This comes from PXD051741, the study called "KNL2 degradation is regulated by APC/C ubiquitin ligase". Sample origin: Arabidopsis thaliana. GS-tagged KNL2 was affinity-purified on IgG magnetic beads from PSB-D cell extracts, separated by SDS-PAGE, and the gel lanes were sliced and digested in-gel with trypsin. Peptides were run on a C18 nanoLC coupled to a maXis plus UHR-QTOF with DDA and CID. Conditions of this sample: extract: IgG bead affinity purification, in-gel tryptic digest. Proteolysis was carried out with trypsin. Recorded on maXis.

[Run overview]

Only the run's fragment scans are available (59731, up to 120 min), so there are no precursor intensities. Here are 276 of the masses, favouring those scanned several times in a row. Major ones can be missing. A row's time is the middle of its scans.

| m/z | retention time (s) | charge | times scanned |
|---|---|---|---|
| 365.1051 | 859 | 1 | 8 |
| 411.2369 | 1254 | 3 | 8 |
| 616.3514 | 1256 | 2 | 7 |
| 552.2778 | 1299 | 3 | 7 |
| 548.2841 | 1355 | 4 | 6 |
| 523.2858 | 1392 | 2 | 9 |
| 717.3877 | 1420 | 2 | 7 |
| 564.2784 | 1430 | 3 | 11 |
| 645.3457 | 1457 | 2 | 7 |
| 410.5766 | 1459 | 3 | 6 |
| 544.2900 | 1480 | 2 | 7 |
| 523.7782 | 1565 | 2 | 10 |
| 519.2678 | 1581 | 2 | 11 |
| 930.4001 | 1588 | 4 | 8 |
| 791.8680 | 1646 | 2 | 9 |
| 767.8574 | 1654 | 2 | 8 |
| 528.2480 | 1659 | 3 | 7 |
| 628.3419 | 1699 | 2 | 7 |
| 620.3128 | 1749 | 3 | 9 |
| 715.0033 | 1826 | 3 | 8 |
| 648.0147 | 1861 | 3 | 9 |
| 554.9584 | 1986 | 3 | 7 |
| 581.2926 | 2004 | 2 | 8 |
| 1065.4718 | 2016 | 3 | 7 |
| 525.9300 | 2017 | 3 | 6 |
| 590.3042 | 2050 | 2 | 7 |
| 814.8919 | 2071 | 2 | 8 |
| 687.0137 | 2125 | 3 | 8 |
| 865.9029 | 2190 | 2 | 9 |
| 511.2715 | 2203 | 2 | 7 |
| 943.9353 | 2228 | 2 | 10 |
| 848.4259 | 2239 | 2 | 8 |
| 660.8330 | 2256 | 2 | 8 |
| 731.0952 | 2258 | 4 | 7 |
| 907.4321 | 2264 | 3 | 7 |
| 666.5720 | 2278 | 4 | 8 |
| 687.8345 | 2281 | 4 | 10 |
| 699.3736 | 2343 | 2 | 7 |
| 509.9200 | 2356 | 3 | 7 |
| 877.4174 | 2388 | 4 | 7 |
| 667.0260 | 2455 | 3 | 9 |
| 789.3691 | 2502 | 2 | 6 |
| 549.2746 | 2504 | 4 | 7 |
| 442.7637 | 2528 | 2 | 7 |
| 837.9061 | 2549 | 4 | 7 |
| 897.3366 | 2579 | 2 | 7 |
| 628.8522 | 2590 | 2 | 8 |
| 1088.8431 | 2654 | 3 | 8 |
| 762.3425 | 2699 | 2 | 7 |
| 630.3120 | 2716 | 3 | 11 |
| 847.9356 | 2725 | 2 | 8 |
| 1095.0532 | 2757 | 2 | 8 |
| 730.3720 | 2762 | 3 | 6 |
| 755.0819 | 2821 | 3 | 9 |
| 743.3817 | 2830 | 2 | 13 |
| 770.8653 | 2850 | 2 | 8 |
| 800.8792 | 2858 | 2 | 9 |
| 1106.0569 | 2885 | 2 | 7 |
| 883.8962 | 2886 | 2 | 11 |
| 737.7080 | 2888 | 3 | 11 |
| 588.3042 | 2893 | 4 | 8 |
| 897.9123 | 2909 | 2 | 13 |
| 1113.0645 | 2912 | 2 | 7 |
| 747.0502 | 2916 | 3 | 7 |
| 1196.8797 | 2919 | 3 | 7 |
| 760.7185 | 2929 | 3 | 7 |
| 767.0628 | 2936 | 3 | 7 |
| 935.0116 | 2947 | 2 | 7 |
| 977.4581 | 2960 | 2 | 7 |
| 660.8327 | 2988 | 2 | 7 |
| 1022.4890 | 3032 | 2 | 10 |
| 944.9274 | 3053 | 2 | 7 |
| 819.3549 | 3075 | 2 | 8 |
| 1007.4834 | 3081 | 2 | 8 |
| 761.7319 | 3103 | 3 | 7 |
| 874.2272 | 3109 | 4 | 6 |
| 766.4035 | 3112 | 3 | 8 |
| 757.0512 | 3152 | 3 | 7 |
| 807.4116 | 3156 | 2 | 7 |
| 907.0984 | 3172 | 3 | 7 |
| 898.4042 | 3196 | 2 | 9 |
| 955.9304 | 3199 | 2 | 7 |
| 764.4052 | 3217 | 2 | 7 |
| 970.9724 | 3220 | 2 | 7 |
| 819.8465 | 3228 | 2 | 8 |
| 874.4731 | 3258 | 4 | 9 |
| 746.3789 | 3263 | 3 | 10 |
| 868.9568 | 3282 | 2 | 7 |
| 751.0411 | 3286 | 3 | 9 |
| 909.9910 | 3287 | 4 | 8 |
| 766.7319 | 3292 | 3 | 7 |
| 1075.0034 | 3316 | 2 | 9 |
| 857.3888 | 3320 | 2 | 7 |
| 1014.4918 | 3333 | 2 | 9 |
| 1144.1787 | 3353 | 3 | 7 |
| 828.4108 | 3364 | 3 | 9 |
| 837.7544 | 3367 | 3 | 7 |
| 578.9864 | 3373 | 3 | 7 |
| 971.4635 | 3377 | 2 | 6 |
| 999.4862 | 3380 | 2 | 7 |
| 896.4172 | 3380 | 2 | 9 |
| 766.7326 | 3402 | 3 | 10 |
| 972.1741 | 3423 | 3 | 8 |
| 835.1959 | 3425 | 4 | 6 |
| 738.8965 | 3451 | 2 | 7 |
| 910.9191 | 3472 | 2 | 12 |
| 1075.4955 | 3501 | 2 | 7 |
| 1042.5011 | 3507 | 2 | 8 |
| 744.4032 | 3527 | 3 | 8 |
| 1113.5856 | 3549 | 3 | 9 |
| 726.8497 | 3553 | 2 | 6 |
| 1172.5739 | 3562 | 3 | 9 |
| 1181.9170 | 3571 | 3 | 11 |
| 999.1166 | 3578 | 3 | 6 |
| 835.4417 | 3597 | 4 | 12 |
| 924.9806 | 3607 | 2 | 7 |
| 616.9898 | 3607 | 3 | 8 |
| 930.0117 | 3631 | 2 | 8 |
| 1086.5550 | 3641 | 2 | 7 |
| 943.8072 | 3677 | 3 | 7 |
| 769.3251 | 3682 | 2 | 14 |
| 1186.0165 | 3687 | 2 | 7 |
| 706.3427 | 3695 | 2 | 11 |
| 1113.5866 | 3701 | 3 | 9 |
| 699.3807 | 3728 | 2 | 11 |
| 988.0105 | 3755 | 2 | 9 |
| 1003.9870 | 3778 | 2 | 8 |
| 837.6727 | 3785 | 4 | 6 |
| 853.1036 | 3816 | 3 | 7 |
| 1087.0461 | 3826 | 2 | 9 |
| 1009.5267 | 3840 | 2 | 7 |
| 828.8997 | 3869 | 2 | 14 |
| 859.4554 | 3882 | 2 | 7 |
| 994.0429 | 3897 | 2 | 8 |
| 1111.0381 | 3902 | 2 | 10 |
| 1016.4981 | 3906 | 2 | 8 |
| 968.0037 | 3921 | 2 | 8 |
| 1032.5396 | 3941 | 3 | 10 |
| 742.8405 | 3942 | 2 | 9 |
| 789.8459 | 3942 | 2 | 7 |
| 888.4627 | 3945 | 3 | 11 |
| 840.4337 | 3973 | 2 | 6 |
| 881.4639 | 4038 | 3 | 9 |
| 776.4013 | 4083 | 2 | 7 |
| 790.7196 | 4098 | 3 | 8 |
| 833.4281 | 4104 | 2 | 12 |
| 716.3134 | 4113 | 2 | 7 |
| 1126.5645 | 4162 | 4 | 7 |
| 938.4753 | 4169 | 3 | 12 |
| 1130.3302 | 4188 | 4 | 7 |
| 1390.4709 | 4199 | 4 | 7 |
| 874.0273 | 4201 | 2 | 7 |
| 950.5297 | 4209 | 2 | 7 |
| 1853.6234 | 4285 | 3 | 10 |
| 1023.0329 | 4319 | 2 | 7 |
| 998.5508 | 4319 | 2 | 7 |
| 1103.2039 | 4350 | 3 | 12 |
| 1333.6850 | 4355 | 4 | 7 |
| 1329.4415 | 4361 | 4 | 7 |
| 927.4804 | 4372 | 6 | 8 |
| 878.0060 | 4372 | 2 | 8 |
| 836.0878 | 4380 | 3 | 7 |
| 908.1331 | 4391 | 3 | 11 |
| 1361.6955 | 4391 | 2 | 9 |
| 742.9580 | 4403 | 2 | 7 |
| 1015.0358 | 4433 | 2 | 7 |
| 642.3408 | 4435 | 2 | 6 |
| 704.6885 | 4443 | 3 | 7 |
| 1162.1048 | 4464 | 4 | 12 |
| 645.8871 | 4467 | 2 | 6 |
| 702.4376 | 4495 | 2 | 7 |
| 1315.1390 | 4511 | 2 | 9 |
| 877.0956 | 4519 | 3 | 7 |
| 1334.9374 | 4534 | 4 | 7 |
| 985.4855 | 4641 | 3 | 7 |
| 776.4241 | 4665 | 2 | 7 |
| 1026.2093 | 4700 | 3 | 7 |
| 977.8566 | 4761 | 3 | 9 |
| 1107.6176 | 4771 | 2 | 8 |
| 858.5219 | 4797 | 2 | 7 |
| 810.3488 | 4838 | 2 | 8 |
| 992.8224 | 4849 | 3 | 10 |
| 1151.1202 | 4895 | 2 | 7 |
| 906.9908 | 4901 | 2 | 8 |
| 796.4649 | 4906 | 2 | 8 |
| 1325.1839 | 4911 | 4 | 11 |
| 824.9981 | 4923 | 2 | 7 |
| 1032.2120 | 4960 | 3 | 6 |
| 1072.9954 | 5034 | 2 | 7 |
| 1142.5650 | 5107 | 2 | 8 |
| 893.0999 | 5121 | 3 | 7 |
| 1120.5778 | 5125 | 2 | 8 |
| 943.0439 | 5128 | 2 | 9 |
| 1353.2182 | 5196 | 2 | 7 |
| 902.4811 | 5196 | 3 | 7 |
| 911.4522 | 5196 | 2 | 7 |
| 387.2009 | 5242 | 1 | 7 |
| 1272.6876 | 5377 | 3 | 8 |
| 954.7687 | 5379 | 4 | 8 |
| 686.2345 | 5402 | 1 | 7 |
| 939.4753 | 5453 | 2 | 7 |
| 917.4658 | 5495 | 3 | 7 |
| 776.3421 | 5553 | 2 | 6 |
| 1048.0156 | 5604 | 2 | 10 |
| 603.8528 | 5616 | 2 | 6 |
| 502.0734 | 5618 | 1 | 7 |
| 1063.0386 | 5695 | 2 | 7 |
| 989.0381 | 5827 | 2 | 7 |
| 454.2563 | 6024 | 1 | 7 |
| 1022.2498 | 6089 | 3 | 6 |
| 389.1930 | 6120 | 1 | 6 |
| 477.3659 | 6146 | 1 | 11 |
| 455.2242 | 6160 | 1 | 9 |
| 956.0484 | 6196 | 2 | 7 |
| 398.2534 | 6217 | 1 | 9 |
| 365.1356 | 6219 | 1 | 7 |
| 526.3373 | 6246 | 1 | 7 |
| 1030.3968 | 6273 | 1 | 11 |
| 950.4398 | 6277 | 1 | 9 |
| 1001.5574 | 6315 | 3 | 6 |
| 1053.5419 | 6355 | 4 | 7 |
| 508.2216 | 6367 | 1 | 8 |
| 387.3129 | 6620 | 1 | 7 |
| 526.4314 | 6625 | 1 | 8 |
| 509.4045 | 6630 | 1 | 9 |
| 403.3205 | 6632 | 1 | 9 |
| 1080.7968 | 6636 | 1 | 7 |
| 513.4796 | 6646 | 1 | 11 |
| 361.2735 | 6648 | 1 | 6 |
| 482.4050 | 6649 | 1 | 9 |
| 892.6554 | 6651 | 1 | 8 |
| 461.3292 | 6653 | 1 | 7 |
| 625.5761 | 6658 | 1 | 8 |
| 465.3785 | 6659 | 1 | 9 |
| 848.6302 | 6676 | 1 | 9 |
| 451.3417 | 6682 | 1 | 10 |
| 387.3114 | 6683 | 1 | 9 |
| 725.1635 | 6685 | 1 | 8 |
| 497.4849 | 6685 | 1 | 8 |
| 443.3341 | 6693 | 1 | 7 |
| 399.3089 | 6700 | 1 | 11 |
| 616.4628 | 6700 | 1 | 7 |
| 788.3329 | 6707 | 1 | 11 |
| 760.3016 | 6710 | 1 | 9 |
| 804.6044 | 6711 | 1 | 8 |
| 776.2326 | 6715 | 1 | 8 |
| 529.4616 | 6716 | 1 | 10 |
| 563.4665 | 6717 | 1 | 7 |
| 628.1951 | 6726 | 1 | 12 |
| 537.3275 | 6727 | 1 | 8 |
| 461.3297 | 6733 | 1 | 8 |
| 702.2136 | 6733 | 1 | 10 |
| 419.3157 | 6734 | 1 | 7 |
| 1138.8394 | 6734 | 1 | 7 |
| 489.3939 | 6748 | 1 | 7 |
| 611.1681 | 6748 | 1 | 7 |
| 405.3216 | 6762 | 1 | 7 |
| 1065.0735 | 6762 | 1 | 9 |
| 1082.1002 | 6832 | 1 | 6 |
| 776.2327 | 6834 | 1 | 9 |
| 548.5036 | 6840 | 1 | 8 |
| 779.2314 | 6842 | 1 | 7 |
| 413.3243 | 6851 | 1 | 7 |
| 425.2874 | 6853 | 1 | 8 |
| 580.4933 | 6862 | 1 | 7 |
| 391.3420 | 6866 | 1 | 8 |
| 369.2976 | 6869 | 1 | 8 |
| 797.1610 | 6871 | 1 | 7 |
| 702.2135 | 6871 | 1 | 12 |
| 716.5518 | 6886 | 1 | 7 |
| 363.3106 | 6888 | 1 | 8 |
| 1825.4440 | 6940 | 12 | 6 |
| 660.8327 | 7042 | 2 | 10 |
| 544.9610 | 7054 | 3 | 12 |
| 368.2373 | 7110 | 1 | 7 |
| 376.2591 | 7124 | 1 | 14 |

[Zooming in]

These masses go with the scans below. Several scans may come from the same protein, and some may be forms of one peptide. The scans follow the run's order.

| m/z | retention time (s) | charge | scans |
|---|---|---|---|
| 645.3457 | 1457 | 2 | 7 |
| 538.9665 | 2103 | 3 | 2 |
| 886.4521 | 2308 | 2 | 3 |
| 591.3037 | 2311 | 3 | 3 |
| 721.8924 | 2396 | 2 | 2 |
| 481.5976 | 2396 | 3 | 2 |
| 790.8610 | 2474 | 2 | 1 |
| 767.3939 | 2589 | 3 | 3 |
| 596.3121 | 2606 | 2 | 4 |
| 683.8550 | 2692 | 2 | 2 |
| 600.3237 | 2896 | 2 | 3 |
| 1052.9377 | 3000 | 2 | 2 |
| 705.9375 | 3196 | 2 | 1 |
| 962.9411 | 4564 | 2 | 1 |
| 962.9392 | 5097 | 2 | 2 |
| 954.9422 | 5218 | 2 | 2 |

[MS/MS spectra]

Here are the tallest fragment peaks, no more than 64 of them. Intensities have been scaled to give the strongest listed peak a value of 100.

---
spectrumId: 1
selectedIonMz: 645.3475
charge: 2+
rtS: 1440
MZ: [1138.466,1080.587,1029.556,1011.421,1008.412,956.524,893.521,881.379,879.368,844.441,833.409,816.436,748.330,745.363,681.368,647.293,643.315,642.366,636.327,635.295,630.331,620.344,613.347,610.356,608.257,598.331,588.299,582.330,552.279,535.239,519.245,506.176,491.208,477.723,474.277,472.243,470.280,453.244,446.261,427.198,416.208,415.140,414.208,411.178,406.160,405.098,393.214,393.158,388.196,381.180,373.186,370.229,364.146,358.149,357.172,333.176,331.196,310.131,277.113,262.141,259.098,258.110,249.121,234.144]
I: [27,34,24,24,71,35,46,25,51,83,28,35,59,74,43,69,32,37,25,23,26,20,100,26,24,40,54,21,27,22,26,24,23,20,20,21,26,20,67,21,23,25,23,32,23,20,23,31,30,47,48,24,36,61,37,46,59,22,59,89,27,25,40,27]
Interpretation: RLEAGAM(+15.99)VLADK (firm, 99%)
From: DNA replication licensing factor MCM3 (MCM3, Q9FL33)
Assignments: 613.347 -> prec-64^2, 262.141 -> y2, 844.441 -> b8, 745.363 -> b7, 446.261 -> y4, 373.186 -> b7^2, 893.521 -> b9-64, 333.176 -> y3, 681.368 -> b7-64, 598.331 -> b6, 816.436 -> a8, 470.280 -> b4, 258.110 -> internal-EAG, 414.208 -> b8-17^2, 453.244 -> b4-17

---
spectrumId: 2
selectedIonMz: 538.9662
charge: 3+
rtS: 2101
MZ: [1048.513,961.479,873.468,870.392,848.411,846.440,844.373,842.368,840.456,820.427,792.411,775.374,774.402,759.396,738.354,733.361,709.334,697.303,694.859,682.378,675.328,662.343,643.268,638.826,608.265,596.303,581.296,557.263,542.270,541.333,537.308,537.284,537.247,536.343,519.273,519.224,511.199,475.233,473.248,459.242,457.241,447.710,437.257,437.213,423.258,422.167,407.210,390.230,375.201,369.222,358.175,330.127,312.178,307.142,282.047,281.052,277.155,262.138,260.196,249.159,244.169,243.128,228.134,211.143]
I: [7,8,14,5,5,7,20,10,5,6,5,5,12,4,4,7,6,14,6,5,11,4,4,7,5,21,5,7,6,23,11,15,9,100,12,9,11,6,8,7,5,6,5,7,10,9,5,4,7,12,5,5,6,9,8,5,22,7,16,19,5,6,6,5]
Interpretation: LIINISDIHHHFR (good, 90%)
From: DNA replication licensing factor MCM3 (MCM3, Q9FL33)
Assignments: 596.303 -> y4, 961.479 -> y7, 846.440 -> y6, 733.361 -> y5, 459.242 -> y3, 1048.513 -> y8, 694.859 -> y11^2, 581.296 -> y9^2

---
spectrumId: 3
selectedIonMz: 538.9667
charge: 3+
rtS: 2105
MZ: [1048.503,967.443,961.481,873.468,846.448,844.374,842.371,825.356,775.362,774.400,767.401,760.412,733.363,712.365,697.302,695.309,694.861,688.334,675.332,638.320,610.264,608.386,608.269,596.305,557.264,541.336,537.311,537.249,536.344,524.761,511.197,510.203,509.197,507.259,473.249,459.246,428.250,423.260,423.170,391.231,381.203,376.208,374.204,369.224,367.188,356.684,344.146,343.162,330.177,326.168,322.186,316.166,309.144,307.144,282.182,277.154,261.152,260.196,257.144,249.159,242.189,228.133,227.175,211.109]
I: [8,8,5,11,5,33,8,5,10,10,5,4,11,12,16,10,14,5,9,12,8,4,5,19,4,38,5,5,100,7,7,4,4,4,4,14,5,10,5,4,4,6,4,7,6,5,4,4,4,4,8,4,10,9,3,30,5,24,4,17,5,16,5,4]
The same precursor as scan 2 and at about the same time. Shared peaks include scan 2's y3, y4, y5, y6, y7, y8 and y11^2.
Interpretation: LIINISDIHHHFR (firm, 99%)
From: DNA replication licensing factor MCM3 (MCM3, Q9FL33)
Assignments: 596.305 -> y4, 459.246 -> y3, 694.861 -> y11^2, 638.320 -> y10^2, 733.363 -> y5, 1048.503 -> y8, 322.186 -> y2, 524.761 -> y8^2, 367.188 -> y5^2, 846.448 -> y6, 961.481 -> y7, 227.175 -> b2

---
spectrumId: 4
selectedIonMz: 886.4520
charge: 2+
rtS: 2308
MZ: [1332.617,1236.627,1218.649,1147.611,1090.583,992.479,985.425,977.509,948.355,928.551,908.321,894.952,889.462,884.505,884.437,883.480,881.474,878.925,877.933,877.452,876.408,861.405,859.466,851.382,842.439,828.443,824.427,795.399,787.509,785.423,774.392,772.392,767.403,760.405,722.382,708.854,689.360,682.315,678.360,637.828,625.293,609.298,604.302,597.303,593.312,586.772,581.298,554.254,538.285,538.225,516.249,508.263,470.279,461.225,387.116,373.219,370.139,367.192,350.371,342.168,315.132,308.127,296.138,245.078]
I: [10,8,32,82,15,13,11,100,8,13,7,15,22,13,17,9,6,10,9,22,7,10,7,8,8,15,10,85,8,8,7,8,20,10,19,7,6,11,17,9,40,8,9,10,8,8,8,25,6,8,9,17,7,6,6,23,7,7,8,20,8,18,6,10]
Interpretation: DITSHAGLPTGSVYPTR (firm, 99%)
From: DNA replication licensing factor MCM3 (MCM3, Q9FL33)
Assignments: 977.509 -> y9, 795.399 -> b8, 1147.611 -> y11, 625.293 -> b6, 1218.649 -> y12, 554.254 -> b5, 373.219 -> y3, 877.452 -> prec-18^2, 767.403 -> a8, 722.382 -> y6, 678.360 -> y13^2, 1090.583 -> y10, 682.315 -> b7, 597.303 -> a6, 877.933 -> prec-17^2, 1236.627 -> b13, 772.392 -> y15^2, 296.138 -> internal-SHA

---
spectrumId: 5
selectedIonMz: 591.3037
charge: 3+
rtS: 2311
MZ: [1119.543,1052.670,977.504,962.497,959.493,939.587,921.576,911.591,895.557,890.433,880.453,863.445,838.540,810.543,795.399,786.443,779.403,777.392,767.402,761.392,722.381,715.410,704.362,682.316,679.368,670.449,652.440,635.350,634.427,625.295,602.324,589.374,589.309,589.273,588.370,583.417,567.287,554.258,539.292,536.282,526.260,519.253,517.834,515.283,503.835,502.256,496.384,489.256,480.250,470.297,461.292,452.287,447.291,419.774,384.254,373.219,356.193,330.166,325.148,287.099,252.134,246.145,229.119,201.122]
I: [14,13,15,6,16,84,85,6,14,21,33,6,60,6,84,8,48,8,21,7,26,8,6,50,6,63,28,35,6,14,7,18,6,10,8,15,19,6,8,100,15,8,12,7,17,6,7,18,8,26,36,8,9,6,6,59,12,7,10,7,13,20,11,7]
The same neutral mass as scan 4, at another charge and at about the same time. Shared peaks include that scan's b5, b6, b7, b8, y3, y6 and y9.
Interpretation: DITSHAGLPTGSVYPTR (firm, 99%)
From: DNA replication licensing factor MCM3 (MCM3, Q9FL33)
Assignments: 536.282 -> y4, 795.399 -> b8, 373.219 -> y3, 682.316 -> b7, 779.403 -> y7, 635.350 -> y5, 880.453 -> y8, 722.381 -> y6, 767.402 -> a8, 489.256 -> y9^2, 959.493 -> y9-18, 977.504 -> y9, 526.260 -> a5, 1119.543 -> b12-18, 625.295 -> b6, 356.193 -> y3-17, 229.119 -> b2, 519.253 -> y4-17, 777.392 -> b8-18, 480.250 -> y9-18^2, 201.122 -> a2, 330.166 -> b3, 761.392 -> y7-18, 554.258 -> b5

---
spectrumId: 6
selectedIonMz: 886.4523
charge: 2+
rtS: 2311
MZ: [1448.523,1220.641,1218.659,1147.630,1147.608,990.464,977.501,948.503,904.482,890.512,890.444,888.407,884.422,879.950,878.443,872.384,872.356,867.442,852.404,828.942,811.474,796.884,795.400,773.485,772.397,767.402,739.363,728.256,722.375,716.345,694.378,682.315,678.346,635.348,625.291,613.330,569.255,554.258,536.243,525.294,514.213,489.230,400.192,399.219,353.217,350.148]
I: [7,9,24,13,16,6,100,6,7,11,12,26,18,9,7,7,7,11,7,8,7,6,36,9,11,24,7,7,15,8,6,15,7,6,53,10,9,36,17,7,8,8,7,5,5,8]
The same precursor as scan 4 and at about the same time. The peaks in common include scan 4's b7, b8, y6, y9, y11, y12, y13^2 and y15^2.
Interpretation: DITSHAGLPTGSVYPTR (firm, 99%)
From: DNA replication licensing factor MCM3 (MCM3, Q9FL33)
Assignments: 977.501 -> y9, 625.291 -> b6, 795.400 -> b8, 554.258 -> b5, 767.402 -> a8, 1218.659 -> y12, 536.243 -> b5-18, 1147.608 -> y11, 722.375 -> y6, 682.315 -> b7, 772.397 -> y15^2, 828.942 -> y16^2, 678.346 -> y13^2, 635.348 -> y5

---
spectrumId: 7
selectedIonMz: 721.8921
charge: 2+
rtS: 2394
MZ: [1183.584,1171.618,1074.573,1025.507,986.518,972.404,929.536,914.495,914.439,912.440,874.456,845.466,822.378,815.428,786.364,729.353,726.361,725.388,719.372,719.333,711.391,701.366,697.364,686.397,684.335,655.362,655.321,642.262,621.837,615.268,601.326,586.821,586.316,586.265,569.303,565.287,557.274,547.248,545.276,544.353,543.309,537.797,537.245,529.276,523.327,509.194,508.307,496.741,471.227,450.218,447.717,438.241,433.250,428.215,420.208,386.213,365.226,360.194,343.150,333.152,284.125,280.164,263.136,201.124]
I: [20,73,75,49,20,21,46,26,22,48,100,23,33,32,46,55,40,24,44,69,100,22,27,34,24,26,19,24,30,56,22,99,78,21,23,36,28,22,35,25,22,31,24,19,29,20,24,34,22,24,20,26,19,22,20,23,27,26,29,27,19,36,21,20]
Interpretation: SLAPSIYGHAWIK (firm, 99%)
From: DNA replication licensing factor MCM3 (MCM3, Q9FL33)
Assignments: 874.456 -> y7, 711.391 -> y6, 586.821 -> y10^2 iso1, 586.316 -> y10^2, 1074.573 -> y9, 1171.618 -> y10, 537.797 -> y9^2, 621.837 -> y11^2, 438.241 -> b5-18, 1183.584 -> b11, 201.124 -> b2, 529.276 -> y9-17^2, 655.321 -> internal-PSIYGH

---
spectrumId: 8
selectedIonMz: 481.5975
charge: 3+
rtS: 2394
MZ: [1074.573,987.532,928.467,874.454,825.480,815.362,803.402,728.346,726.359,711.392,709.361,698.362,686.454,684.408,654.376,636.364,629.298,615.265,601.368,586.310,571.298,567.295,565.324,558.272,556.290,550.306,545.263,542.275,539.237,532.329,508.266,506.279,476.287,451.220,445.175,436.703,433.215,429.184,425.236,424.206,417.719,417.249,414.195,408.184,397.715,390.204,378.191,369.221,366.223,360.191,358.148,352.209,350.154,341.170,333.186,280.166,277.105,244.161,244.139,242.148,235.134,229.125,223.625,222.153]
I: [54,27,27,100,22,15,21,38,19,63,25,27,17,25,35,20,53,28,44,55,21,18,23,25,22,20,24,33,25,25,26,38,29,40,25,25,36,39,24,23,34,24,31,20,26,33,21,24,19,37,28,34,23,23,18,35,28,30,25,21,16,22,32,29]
The same neutral mass as scan 7, in a different charge state and at about the same time. Shared peaks include scan 7's y6, y7, y9 and y10^2.
Interpretation: SLAPSIYGHAWIK (firm, 99%)
From: DNA replication licensing factor MCM3 (MCM3, Q9FL33)
Assignments: 874.454 -> y7, 711.392 -> y6, 586.310 -> y10^2, 1074.573 -> y9, 654.376 -> y5, 244.161 -> a3, 987.532 -> y8

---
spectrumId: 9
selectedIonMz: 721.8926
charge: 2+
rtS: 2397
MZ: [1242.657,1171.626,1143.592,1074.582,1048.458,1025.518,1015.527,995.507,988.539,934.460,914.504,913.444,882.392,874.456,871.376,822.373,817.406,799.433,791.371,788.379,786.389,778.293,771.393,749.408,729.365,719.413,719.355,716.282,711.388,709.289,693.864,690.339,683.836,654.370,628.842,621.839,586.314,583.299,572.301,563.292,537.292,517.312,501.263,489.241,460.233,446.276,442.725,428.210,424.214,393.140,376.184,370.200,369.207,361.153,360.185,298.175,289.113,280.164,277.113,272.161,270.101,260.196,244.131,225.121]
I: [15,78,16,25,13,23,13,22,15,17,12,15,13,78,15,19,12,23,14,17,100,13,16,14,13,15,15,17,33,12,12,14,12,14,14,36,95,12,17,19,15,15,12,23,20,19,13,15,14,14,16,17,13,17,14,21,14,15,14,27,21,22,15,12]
The same neutral mass as scan 8, at another charge and at about the same time. Shared peaks include scan 8's y5, y6, y7, y9 and y10^2.
Interpretation: SLAPSIYGHAWIK (firm, 99%)
From: DNA replication licensing factor MCM3 (MCM3, Q9FL33)
Assignments: 586.314 -> y10^2, 1171.626 -> y10, 874.456 -> y7, 621.839 -> y11^2, 711.388 -> y6, 272.161 -> b3, 1074.582 -> y9, 260.196 -> y2, 298.175 -> internal-PSI, 446.276 -> y3, 771.393 -> b8-18, 280.164 -> internal-PSI-18, 1242.657 -> y11, 517.312 -> y4, 654.370 -> y5, 369.207 -> b4, 583.299 -> b11-18^2

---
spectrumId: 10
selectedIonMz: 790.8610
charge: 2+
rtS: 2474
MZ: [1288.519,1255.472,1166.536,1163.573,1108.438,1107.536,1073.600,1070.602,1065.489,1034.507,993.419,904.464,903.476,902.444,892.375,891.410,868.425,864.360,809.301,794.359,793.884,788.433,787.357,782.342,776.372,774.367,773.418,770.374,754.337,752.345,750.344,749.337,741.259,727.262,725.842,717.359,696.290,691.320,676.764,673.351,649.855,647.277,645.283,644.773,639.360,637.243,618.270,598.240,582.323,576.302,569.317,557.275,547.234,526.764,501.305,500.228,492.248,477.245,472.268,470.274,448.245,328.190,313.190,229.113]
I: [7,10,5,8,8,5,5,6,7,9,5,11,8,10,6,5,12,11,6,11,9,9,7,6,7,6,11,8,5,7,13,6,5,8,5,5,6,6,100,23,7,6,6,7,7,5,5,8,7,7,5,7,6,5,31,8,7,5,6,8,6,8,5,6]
Interpretation: GDINM(+15.99)MMVGDPSVAK (fair, 80%) or GDINMM(+15.99)MVGDPSVAK (speculative, 5%)
Same sequence; the site is what is uncertain.
From: DNA replication licensing factor MCM3 (MCM3, Q9FL33)
Assignments, assuming the first: 501.305 -> y5, 673.351 -> y7, 1034.507 -> y10, 903.476 -> y9, 782.342 -> prec-17^2, 809.301 -> b7

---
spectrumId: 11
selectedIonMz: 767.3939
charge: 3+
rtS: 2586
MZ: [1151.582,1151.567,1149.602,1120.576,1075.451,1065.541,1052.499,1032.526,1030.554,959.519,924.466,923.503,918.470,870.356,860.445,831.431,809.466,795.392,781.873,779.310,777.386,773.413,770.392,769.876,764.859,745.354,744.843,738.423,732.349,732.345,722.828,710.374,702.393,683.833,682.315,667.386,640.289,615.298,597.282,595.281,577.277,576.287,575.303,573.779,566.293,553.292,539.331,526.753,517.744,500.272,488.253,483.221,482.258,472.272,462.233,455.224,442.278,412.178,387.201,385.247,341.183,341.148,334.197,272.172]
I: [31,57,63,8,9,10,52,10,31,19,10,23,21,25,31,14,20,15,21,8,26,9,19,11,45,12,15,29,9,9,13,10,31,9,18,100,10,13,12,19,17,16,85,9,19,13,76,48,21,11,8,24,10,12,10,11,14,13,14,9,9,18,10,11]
Interpretation: DHQTLSIQEVPENAAPGQLPR (firm, 99%)
From: DNA replication licensing factor MCM3 (MCM3, Q9FL33)
Assignments: 667.386 -> y6, 575.303 -> y11^2, 1149.602 -> y11, 1151.567 -> b10, 1052.499 -> b9, 526.753 -> b9^2, 738.423 -> y7, 777.386 -> b7-18, 483.221 -> internal-PENAA, 923.503 -> y9, 517.744 -> b9-18^2, 781.873 -> b14^2, 809.466 -> y8, 595.281 -> b5, 566.293 -> y11-18^2, 682.315 -> b6, 577.277 -> b5-18, 576.287 -> b10^2, 795.392 -> b7, 272.172 -> y2, 462.233 -> b8^2, 334.197 -> y6^2

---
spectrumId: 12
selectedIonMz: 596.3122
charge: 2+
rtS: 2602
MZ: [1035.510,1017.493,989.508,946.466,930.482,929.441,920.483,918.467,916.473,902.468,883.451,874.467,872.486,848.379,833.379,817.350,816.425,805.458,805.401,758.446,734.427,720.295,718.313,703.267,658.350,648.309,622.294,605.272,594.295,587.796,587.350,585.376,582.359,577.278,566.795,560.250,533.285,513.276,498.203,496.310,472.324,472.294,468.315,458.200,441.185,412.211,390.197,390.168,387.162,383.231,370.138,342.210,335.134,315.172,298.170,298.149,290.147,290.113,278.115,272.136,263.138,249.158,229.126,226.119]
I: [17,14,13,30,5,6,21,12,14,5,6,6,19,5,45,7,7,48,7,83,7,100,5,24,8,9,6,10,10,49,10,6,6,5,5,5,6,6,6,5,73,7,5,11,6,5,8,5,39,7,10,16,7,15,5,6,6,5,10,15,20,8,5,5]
Interpretation: RDDAFDLLAR (firm, 99%)
From: DNA replication licensing factor MCM3 (MCM3, Q9FL33)
Assignments: 720.295 -> b6, 472.324 -> y4, 587.796 -> prec-17^2, 805.458 -> y7, 833.379 -> b7, 387.162 -> b3, 946.466 -> b8, 703.267 -> b6-17, 920.483 -> y8, 1035.510 -> y9, 342.210 -> y3-17, 272.136 -> b2, 1017.493 -> b9, 989.508 -> a9, 918.467 -> a8, 458.200 -> b4, 605.272 -> b5, 587.350 -> y5, 370.138 -> b3-17, 734.427 -> y6, 929.441 -> b8-17, 902.468 -> y8-18, 229.126 -> y2-17

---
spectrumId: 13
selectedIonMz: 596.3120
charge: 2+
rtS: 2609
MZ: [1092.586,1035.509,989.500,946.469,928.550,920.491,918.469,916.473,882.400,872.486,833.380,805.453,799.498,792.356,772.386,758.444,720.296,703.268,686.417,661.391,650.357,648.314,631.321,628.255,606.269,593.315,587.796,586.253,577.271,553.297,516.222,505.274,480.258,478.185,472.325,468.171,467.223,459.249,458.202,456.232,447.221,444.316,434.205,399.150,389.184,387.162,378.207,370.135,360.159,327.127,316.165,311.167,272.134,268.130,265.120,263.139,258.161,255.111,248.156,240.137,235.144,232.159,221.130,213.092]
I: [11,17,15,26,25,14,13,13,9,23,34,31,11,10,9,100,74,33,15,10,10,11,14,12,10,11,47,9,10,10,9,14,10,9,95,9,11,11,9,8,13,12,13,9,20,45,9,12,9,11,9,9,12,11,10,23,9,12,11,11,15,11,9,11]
Same precursor as scan 12 and at about the same time. The peaks in common include scan 12's b4, b6, b7, b8, y4, y7, y8 and y9.
Interpretation: RDDAFDLLAR (firm, 99%)
From: DNA replication licensing factor MCM3 (MCM3, Q9FL33)
Assignments: 472.325 -> y4, 720.296 -> b6, 587.796 -> prec-17^2, 387.162 -> b3, 833.380 -> b7, 703.268 -> b6-17, 805.453 -> y7, 946.469 -> b8, 1035.509 -> y9, 920.491 -> y8, 918.469 -> a8, 272.134 -> b2, 370.135 -> b3-17, 255.111 -> b2-17, 458.202 -> b4

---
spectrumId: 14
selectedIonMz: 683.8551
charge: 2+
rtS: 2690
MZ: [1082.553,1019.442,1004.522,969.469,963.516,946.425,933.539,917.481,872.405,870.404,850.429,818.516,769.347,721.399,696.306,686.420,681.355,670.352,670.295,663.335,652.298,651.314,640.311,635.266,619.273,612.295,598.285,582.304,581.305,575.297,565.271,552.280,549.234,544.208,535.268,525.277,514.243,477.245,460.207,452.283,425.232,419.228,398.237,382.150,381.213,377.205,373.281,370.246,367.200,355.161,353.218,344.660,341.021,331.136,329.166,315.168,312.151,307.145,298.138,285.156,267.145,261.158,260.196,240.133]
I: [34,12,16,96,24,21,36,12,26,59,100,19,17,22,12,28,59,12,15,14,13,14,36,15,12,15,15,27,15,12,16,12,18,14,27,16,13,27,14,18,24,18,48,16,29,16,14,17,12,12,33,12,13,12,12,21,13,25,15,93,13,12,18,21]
Interpretation: GNLLVTEYGLC(+57.02)K (firm, 99%)
From: DNA replication licensing factor MCM3 (MCM3, Q9FL33)
Assignments: 969.469 -> y8, 285.156 -> b3, 870.404 -> y7, 398.237 -> b4, 640.311 -> y5, 1082.553 -> y9, 381.213 -> b4-17, 477.245 -> y4, 307.145 -> y2, 769.347 -> y6, 370.246 -> a4, 267.145 -> b3-18

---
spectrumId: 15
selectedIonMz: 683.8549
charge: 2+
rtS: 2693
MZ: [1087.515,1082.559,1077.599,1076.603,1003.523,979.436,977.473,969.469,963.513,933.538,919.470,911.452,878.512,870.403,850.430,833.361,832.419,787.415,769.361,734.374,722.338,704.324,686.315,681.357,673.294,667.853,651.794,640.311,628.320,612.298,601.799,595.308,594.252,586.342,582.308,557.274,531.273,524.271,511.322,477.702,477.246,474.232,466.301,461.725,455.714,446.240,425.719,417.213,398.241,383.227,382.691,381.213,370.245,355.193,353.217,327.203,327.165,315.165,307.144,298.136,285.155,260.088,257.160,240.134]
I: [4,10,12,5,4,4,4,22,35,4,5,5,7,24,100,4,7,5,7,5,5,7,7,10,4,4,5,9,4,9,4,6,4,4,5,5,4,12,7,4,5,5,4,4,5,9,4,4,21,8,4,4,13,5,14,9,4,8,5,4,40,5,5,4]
Same precursor as scan 14 and at about the same time. Shared peaks include that scan's b4, y2, y4, y5, y6, y7, y8 and y9.
Interpretation: GNLLVTEYGLC(+57.02)K (firm, 99%)
From: DNA replication licensing factor MCM3 (MCM3, Q9FL33)
Assignments: 285.155 -> b3, 870.403 -> y7, 969.469 -> y8, 398.241 -> b4, 370.245 -> a4, 1082.559 -> y9, 640.311 -> y5, 769.361 -> y6, 307.144 -> y2, 257.160 -> a3, 477.246 -> y4, 381.213 -> b4-17

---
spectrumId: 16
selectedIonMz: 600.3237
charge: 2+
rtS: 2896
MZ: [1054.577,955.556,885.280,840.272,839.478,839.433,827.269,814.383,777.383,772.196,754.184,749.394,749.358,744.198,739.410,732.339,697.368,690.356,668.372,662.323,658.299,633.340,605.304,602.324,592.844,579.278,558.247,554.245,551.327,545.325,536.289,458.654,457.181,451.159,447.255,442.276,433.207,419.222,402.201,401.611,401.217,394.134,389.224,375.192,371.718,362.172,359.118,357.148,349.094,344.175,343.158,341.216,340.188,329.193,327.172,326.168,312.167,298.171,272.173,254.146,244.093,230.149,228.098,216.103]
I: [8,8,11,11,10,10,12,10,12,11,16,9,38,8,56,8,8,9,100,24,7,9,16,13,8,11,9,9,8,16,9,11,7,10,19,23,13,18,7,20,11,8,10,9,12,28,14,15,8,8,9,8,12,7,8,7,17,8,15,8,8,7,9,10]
Interpretation: VDFVAPELPGR (firm, 99%)
From: Protein NBR1 homolog (NBR1, Q9SB64)
Assignments: 668.372 -> y6, 739.410 -> y7, 362.172 -> b3, 442.276 -> y4, 312.167 -> y3-17, 433.207 -> internal-DFVA, 340.188 -> internal-PEL, 329.193 -> y3

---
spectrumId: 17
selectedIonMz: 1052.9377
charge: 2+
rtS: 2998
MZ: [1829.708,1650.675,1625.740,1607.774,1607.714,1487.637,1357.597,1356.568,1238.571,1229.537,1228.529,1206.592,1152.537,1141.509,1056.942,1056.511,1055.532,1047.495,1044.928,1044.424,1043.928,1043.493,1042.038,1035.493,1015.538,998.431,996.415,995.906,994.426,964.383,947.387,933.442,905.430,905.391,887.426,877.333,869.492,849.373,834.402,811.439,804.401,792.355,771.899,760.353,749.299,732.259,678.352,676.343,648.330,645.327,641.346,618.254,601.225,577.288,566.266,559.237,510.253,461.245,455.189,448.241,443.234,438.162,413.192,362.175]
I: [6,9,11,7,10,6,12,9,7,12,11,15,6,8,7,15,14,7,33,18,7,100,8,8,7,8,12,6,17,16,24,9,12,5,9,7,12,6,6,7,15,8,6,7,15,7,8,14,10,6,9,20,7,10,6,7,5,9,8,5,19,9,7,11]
Interpretation: NPNEYMQSFC(+57.02)DAATEATR (firm, 99%)
From: DNA replication licensing factor MCM3 (MCM3, Q9FL33)
Assignments: 1044.928 -> prec-17^2 iso1, 947.387 -> y16^2, 618.254 -> b5, 1044.424 -> prec-17^2, 994.426 -> y9, 964.383 -> b8, 749.299 -> b6, 1229.537 -> y11 iso1, 996.415 -> y17^2 iso1, 1228.529 -> y11, 648.330 -> y6, 577.288 -> y5, 1650.675 -> y14, 438.162 -> b4-17, 1356.568 -> y12, 1141.509 -> y10, 455.189 -> b4, 1043.928 -> prec-18^2, 732.259 -> b6-17, 601.225 -> b5-17, 1487.637 -> y13, 995.906 -> y17^2, 1829.708 -> b16, 834.402 -> y8

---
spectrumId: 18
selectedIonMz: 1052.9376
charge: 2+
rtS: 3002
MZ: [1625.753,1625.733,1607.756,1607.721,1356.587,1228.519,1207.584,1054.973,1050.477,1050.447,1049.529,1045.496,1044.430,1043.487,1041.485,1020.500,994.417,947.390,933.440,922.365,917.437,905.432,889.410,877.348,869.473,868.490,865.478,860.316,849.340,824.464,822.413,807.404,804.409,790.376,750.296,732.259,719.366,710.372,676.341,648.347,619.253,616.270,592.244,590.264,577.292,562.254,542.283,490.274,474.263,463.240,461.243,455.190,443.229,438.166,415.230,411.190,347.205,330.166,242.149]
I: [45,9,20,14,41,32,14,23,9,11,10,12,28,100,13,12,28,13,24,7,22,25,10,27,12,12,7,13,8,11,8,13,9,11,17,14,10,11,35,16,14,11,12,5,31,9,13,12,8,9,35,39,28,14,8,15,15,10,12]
The same precursor as scan 17 and at about the same time. The peaks in common include scan 17's b4, y5, y9, y11, y12 and y16^2.
Interpretation: NPNEYMQSFC(+57.02)DAATEATR (good, 90%)
From: DNA replication licensing factor MCM3 (MCM3, Q9FL33)
Assignments: 1356.587 -> y12, 455.190 -> b4, 1228.519 -> y11, 577.292 -> y5, 994.417 -> y9, 1044.430 -> prec-17^2, 877.348 -> b7, 347.205 -> y3, 438.166 -> b4-17, 732.259 -> b6-17, 947.390 -> y16^2, 860.316 -> b7-17, 719.366 -> y7, 562.254 -> y10-18^2

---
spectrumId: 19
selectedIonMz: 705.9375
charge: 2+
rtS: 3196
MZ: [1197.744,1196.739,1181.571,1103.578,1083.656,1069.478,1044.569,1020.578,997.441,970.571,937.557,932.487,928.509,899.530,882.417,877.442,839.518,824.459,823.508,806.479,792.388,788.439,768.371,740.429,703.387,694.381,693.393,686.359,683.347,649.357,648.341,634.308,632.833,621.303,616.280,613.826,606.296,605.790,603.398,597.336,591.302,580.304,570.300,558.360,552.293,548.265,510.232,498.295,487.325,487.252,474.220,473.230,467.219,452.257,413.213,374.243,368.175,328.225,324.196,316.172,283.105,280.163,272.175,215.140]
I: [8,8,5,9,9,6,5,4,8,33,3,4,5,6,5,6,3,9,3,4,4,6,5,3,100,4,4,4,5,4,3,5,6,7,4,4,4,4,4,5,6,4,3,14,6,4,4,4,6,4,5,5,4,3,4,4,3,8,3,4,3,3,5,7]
Interpretation: TILIANNIALLNK (firm, 99%)
From: DNA replication licensing factor MCM3 (MCM3, Q9FL33)
Assignments: 970.571 -> y9, 558.360 -> y5, 1083.656 -> y10, 1197.744 -> y11 iso1, 328.225 -> b3, 1196.739 -> y11, 215.140 -> b2, 487.325 -> y4, 899.530 -> y8, 413.213 -> internal-IANN, 374.243 -> y3, 740.429 -> b7

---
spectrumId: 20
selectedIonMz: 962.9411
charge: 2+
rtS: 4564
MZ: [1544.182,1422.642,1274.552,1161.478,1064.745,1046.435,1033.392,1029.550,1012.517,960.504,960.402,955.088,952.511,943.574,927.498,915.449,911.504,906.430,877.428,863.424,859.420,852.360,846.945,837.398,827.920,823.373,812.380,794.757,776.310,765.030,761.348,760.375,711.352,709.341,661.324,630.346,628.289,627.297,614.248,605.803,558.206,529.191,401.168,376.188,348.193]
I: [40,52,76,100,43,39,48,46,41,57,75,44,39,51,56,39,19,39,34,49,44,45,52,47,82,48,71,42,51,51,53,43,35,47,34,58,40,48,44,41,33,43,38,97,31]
Interpretation: DFIQFLDSM(+15.99)YMEEIK (good, 90%)
From: DNA replication licensing factor MCM3 (MCM3, Q9FL33)
Assignments: 1161.478 -> y9, 376.188 -> b3, 1274.552 -> y10, 812.380 -> y6, 823.373 -> y13-17^2, 1046.435 -> y8, 348.193 -> a3

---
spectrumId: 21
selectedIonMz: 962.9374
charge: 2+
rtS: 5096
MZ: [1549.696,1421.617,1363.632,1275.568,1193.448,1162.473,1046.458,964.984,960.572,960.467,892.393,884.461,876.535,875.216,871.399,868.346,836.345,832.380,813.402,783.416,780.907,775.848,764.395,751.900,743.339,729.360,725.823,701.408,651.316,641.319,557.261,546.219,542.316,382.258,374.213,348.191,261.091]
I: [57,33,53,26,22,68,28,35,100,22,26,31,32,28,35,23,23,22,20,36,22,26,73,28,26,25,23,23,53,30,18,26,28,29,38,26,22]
Interpretation: DFIQFLDSM(+15.99)YMEEIK (tentative, 50%) or DFIQFLDSMYM(+15.99)EEIK (tentative, 40%)
Same sequence; the site is what is uncertain.
From: DNA replication licensing factor MCM3 (MCM3, Q9FL33)
Assignments, assuming the first: 764.395 -> b6, 1549.696 -> y12, 651.316 -> b5, 1046.458 -> y8, 348.191 -> a3

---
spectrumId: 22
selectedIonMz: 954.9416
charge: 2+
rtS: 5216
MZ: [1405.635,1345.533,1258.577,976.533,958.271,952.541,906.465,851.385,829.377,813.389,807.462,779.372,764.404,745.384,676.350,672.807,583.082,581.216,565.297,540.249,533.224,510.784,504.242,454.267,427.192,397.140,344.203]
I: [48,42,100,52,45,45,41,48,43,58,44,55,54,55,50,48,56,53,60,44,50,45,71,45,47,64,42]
Interpretation: DFIQFLDSMYMEEIK (tentative, 60%)
From: DNA replication licensing factor MCM3 (MCM3, Q9FL33), if the peptide is right
Assignments: 1258.577 -> y10, 504.242 -> b4, 764.404 -> b6, 1405.635 -> y11

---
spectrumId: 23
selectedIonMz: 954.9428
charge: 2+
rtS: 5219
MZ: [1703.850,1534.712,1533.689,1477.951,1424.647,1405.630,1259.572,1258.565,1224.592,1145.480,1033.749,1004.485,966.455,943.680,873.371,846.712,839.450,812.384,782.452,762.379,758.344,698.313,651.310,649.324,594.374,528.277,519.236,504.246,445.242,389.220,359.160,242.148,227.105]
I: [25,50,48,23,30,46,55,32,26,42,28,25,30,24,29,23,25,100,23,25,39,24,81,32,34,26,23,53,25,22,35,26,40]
Relative to scan 20, this peptide measures about 16.00 Da lighter. The peaks in common include that scan's y6. Moved by the same mass: that scan's y9 to 1145.480, y10 to 1258.565.
Interpretation: DFIQFLDSMYMEEIK (firm, 99%)
From: DNA replication licensing factor MCM3 (MCM3, Q9FL33)
Assignments: 812.384 -> y6, 651.310 -> b5, 504.246 -> b4, 1533.689 -> y12, 1405.630 -> y11, 1145.480 -> y9, 758.344 -> y12-18^2, 1258.565 -> y10, 649.324 -> y5, 966.455 -> b8, 242.148 -> internal-IQ, 389.220 -> internal-FIQ

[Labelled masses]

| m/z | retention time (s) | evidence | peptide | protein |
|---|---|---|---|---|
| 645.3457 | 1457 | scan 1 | RLEAGAM(+15.99)VLADK | MCM3 |
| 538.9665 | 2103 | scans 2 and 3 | LIINISDIHHHFR | MCM3 |
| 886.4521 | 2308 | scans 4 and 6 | DITSHAGLPTGSVYPTR | MCM3 |
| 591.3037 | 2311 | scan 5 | DITSHAGLPTGSVYPTR | MCM3 |
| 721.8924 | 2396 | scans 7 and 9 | SLAPSIYGHAWIK | MCM3 |
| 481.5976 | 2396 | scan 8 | SLAPSIYGHAWIK | MCM3 |
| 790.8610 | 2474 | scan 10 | GDINM(+15.99)MMVGDPSVAK (site uncertain) | MCM3 |
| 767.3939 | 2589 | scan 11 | DHQTLSIQEVPENAAPGQLPR | MCM3 |
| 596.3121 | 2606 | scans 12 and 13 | RDDAFDLLAR | MCM3 |
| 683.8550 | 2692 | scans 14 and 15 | GNLLVTEYGLC(+57.02)K | MCM3 |
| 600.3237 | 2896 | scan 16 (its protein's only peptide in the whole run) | VDFVAPELPGR | NBR1 (rests on one peptide) |
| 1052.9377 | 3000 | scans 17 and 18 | NPNEYMQSFC(+57.02)DAATEATR | MCM3 |
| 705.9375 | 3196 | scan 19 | TILIANNIALLNK | MCM3 |
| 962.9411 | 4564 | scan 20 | DFIQFLDSM(+15.99)YMEEIK | MCM3 |
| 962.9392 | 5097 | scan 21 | DFIQFLDSM(+15.99)YMEEIK (site uncertain) | MCM3 |
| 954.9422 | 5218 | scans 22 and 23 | DFIQFLDSMYMEEIK | MCM3 |

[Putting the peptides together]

- Scans 1, 2, 3, 4, 5, 6, 7, 8, 9, 10, 11, 12, 13, 14, 15, 17, 18, 19, 20, 21 and 23: 11 peptides of DNA replication licensing factor MCM3 (MCM3, Q9FL33). These scans cover residues 14-28, 38-50, 59-76, 152-168, 172-183, 186-206, 249-261, 282-304, 327-341 and 382-393 of its 776 residues. Scan 22 may belong here too.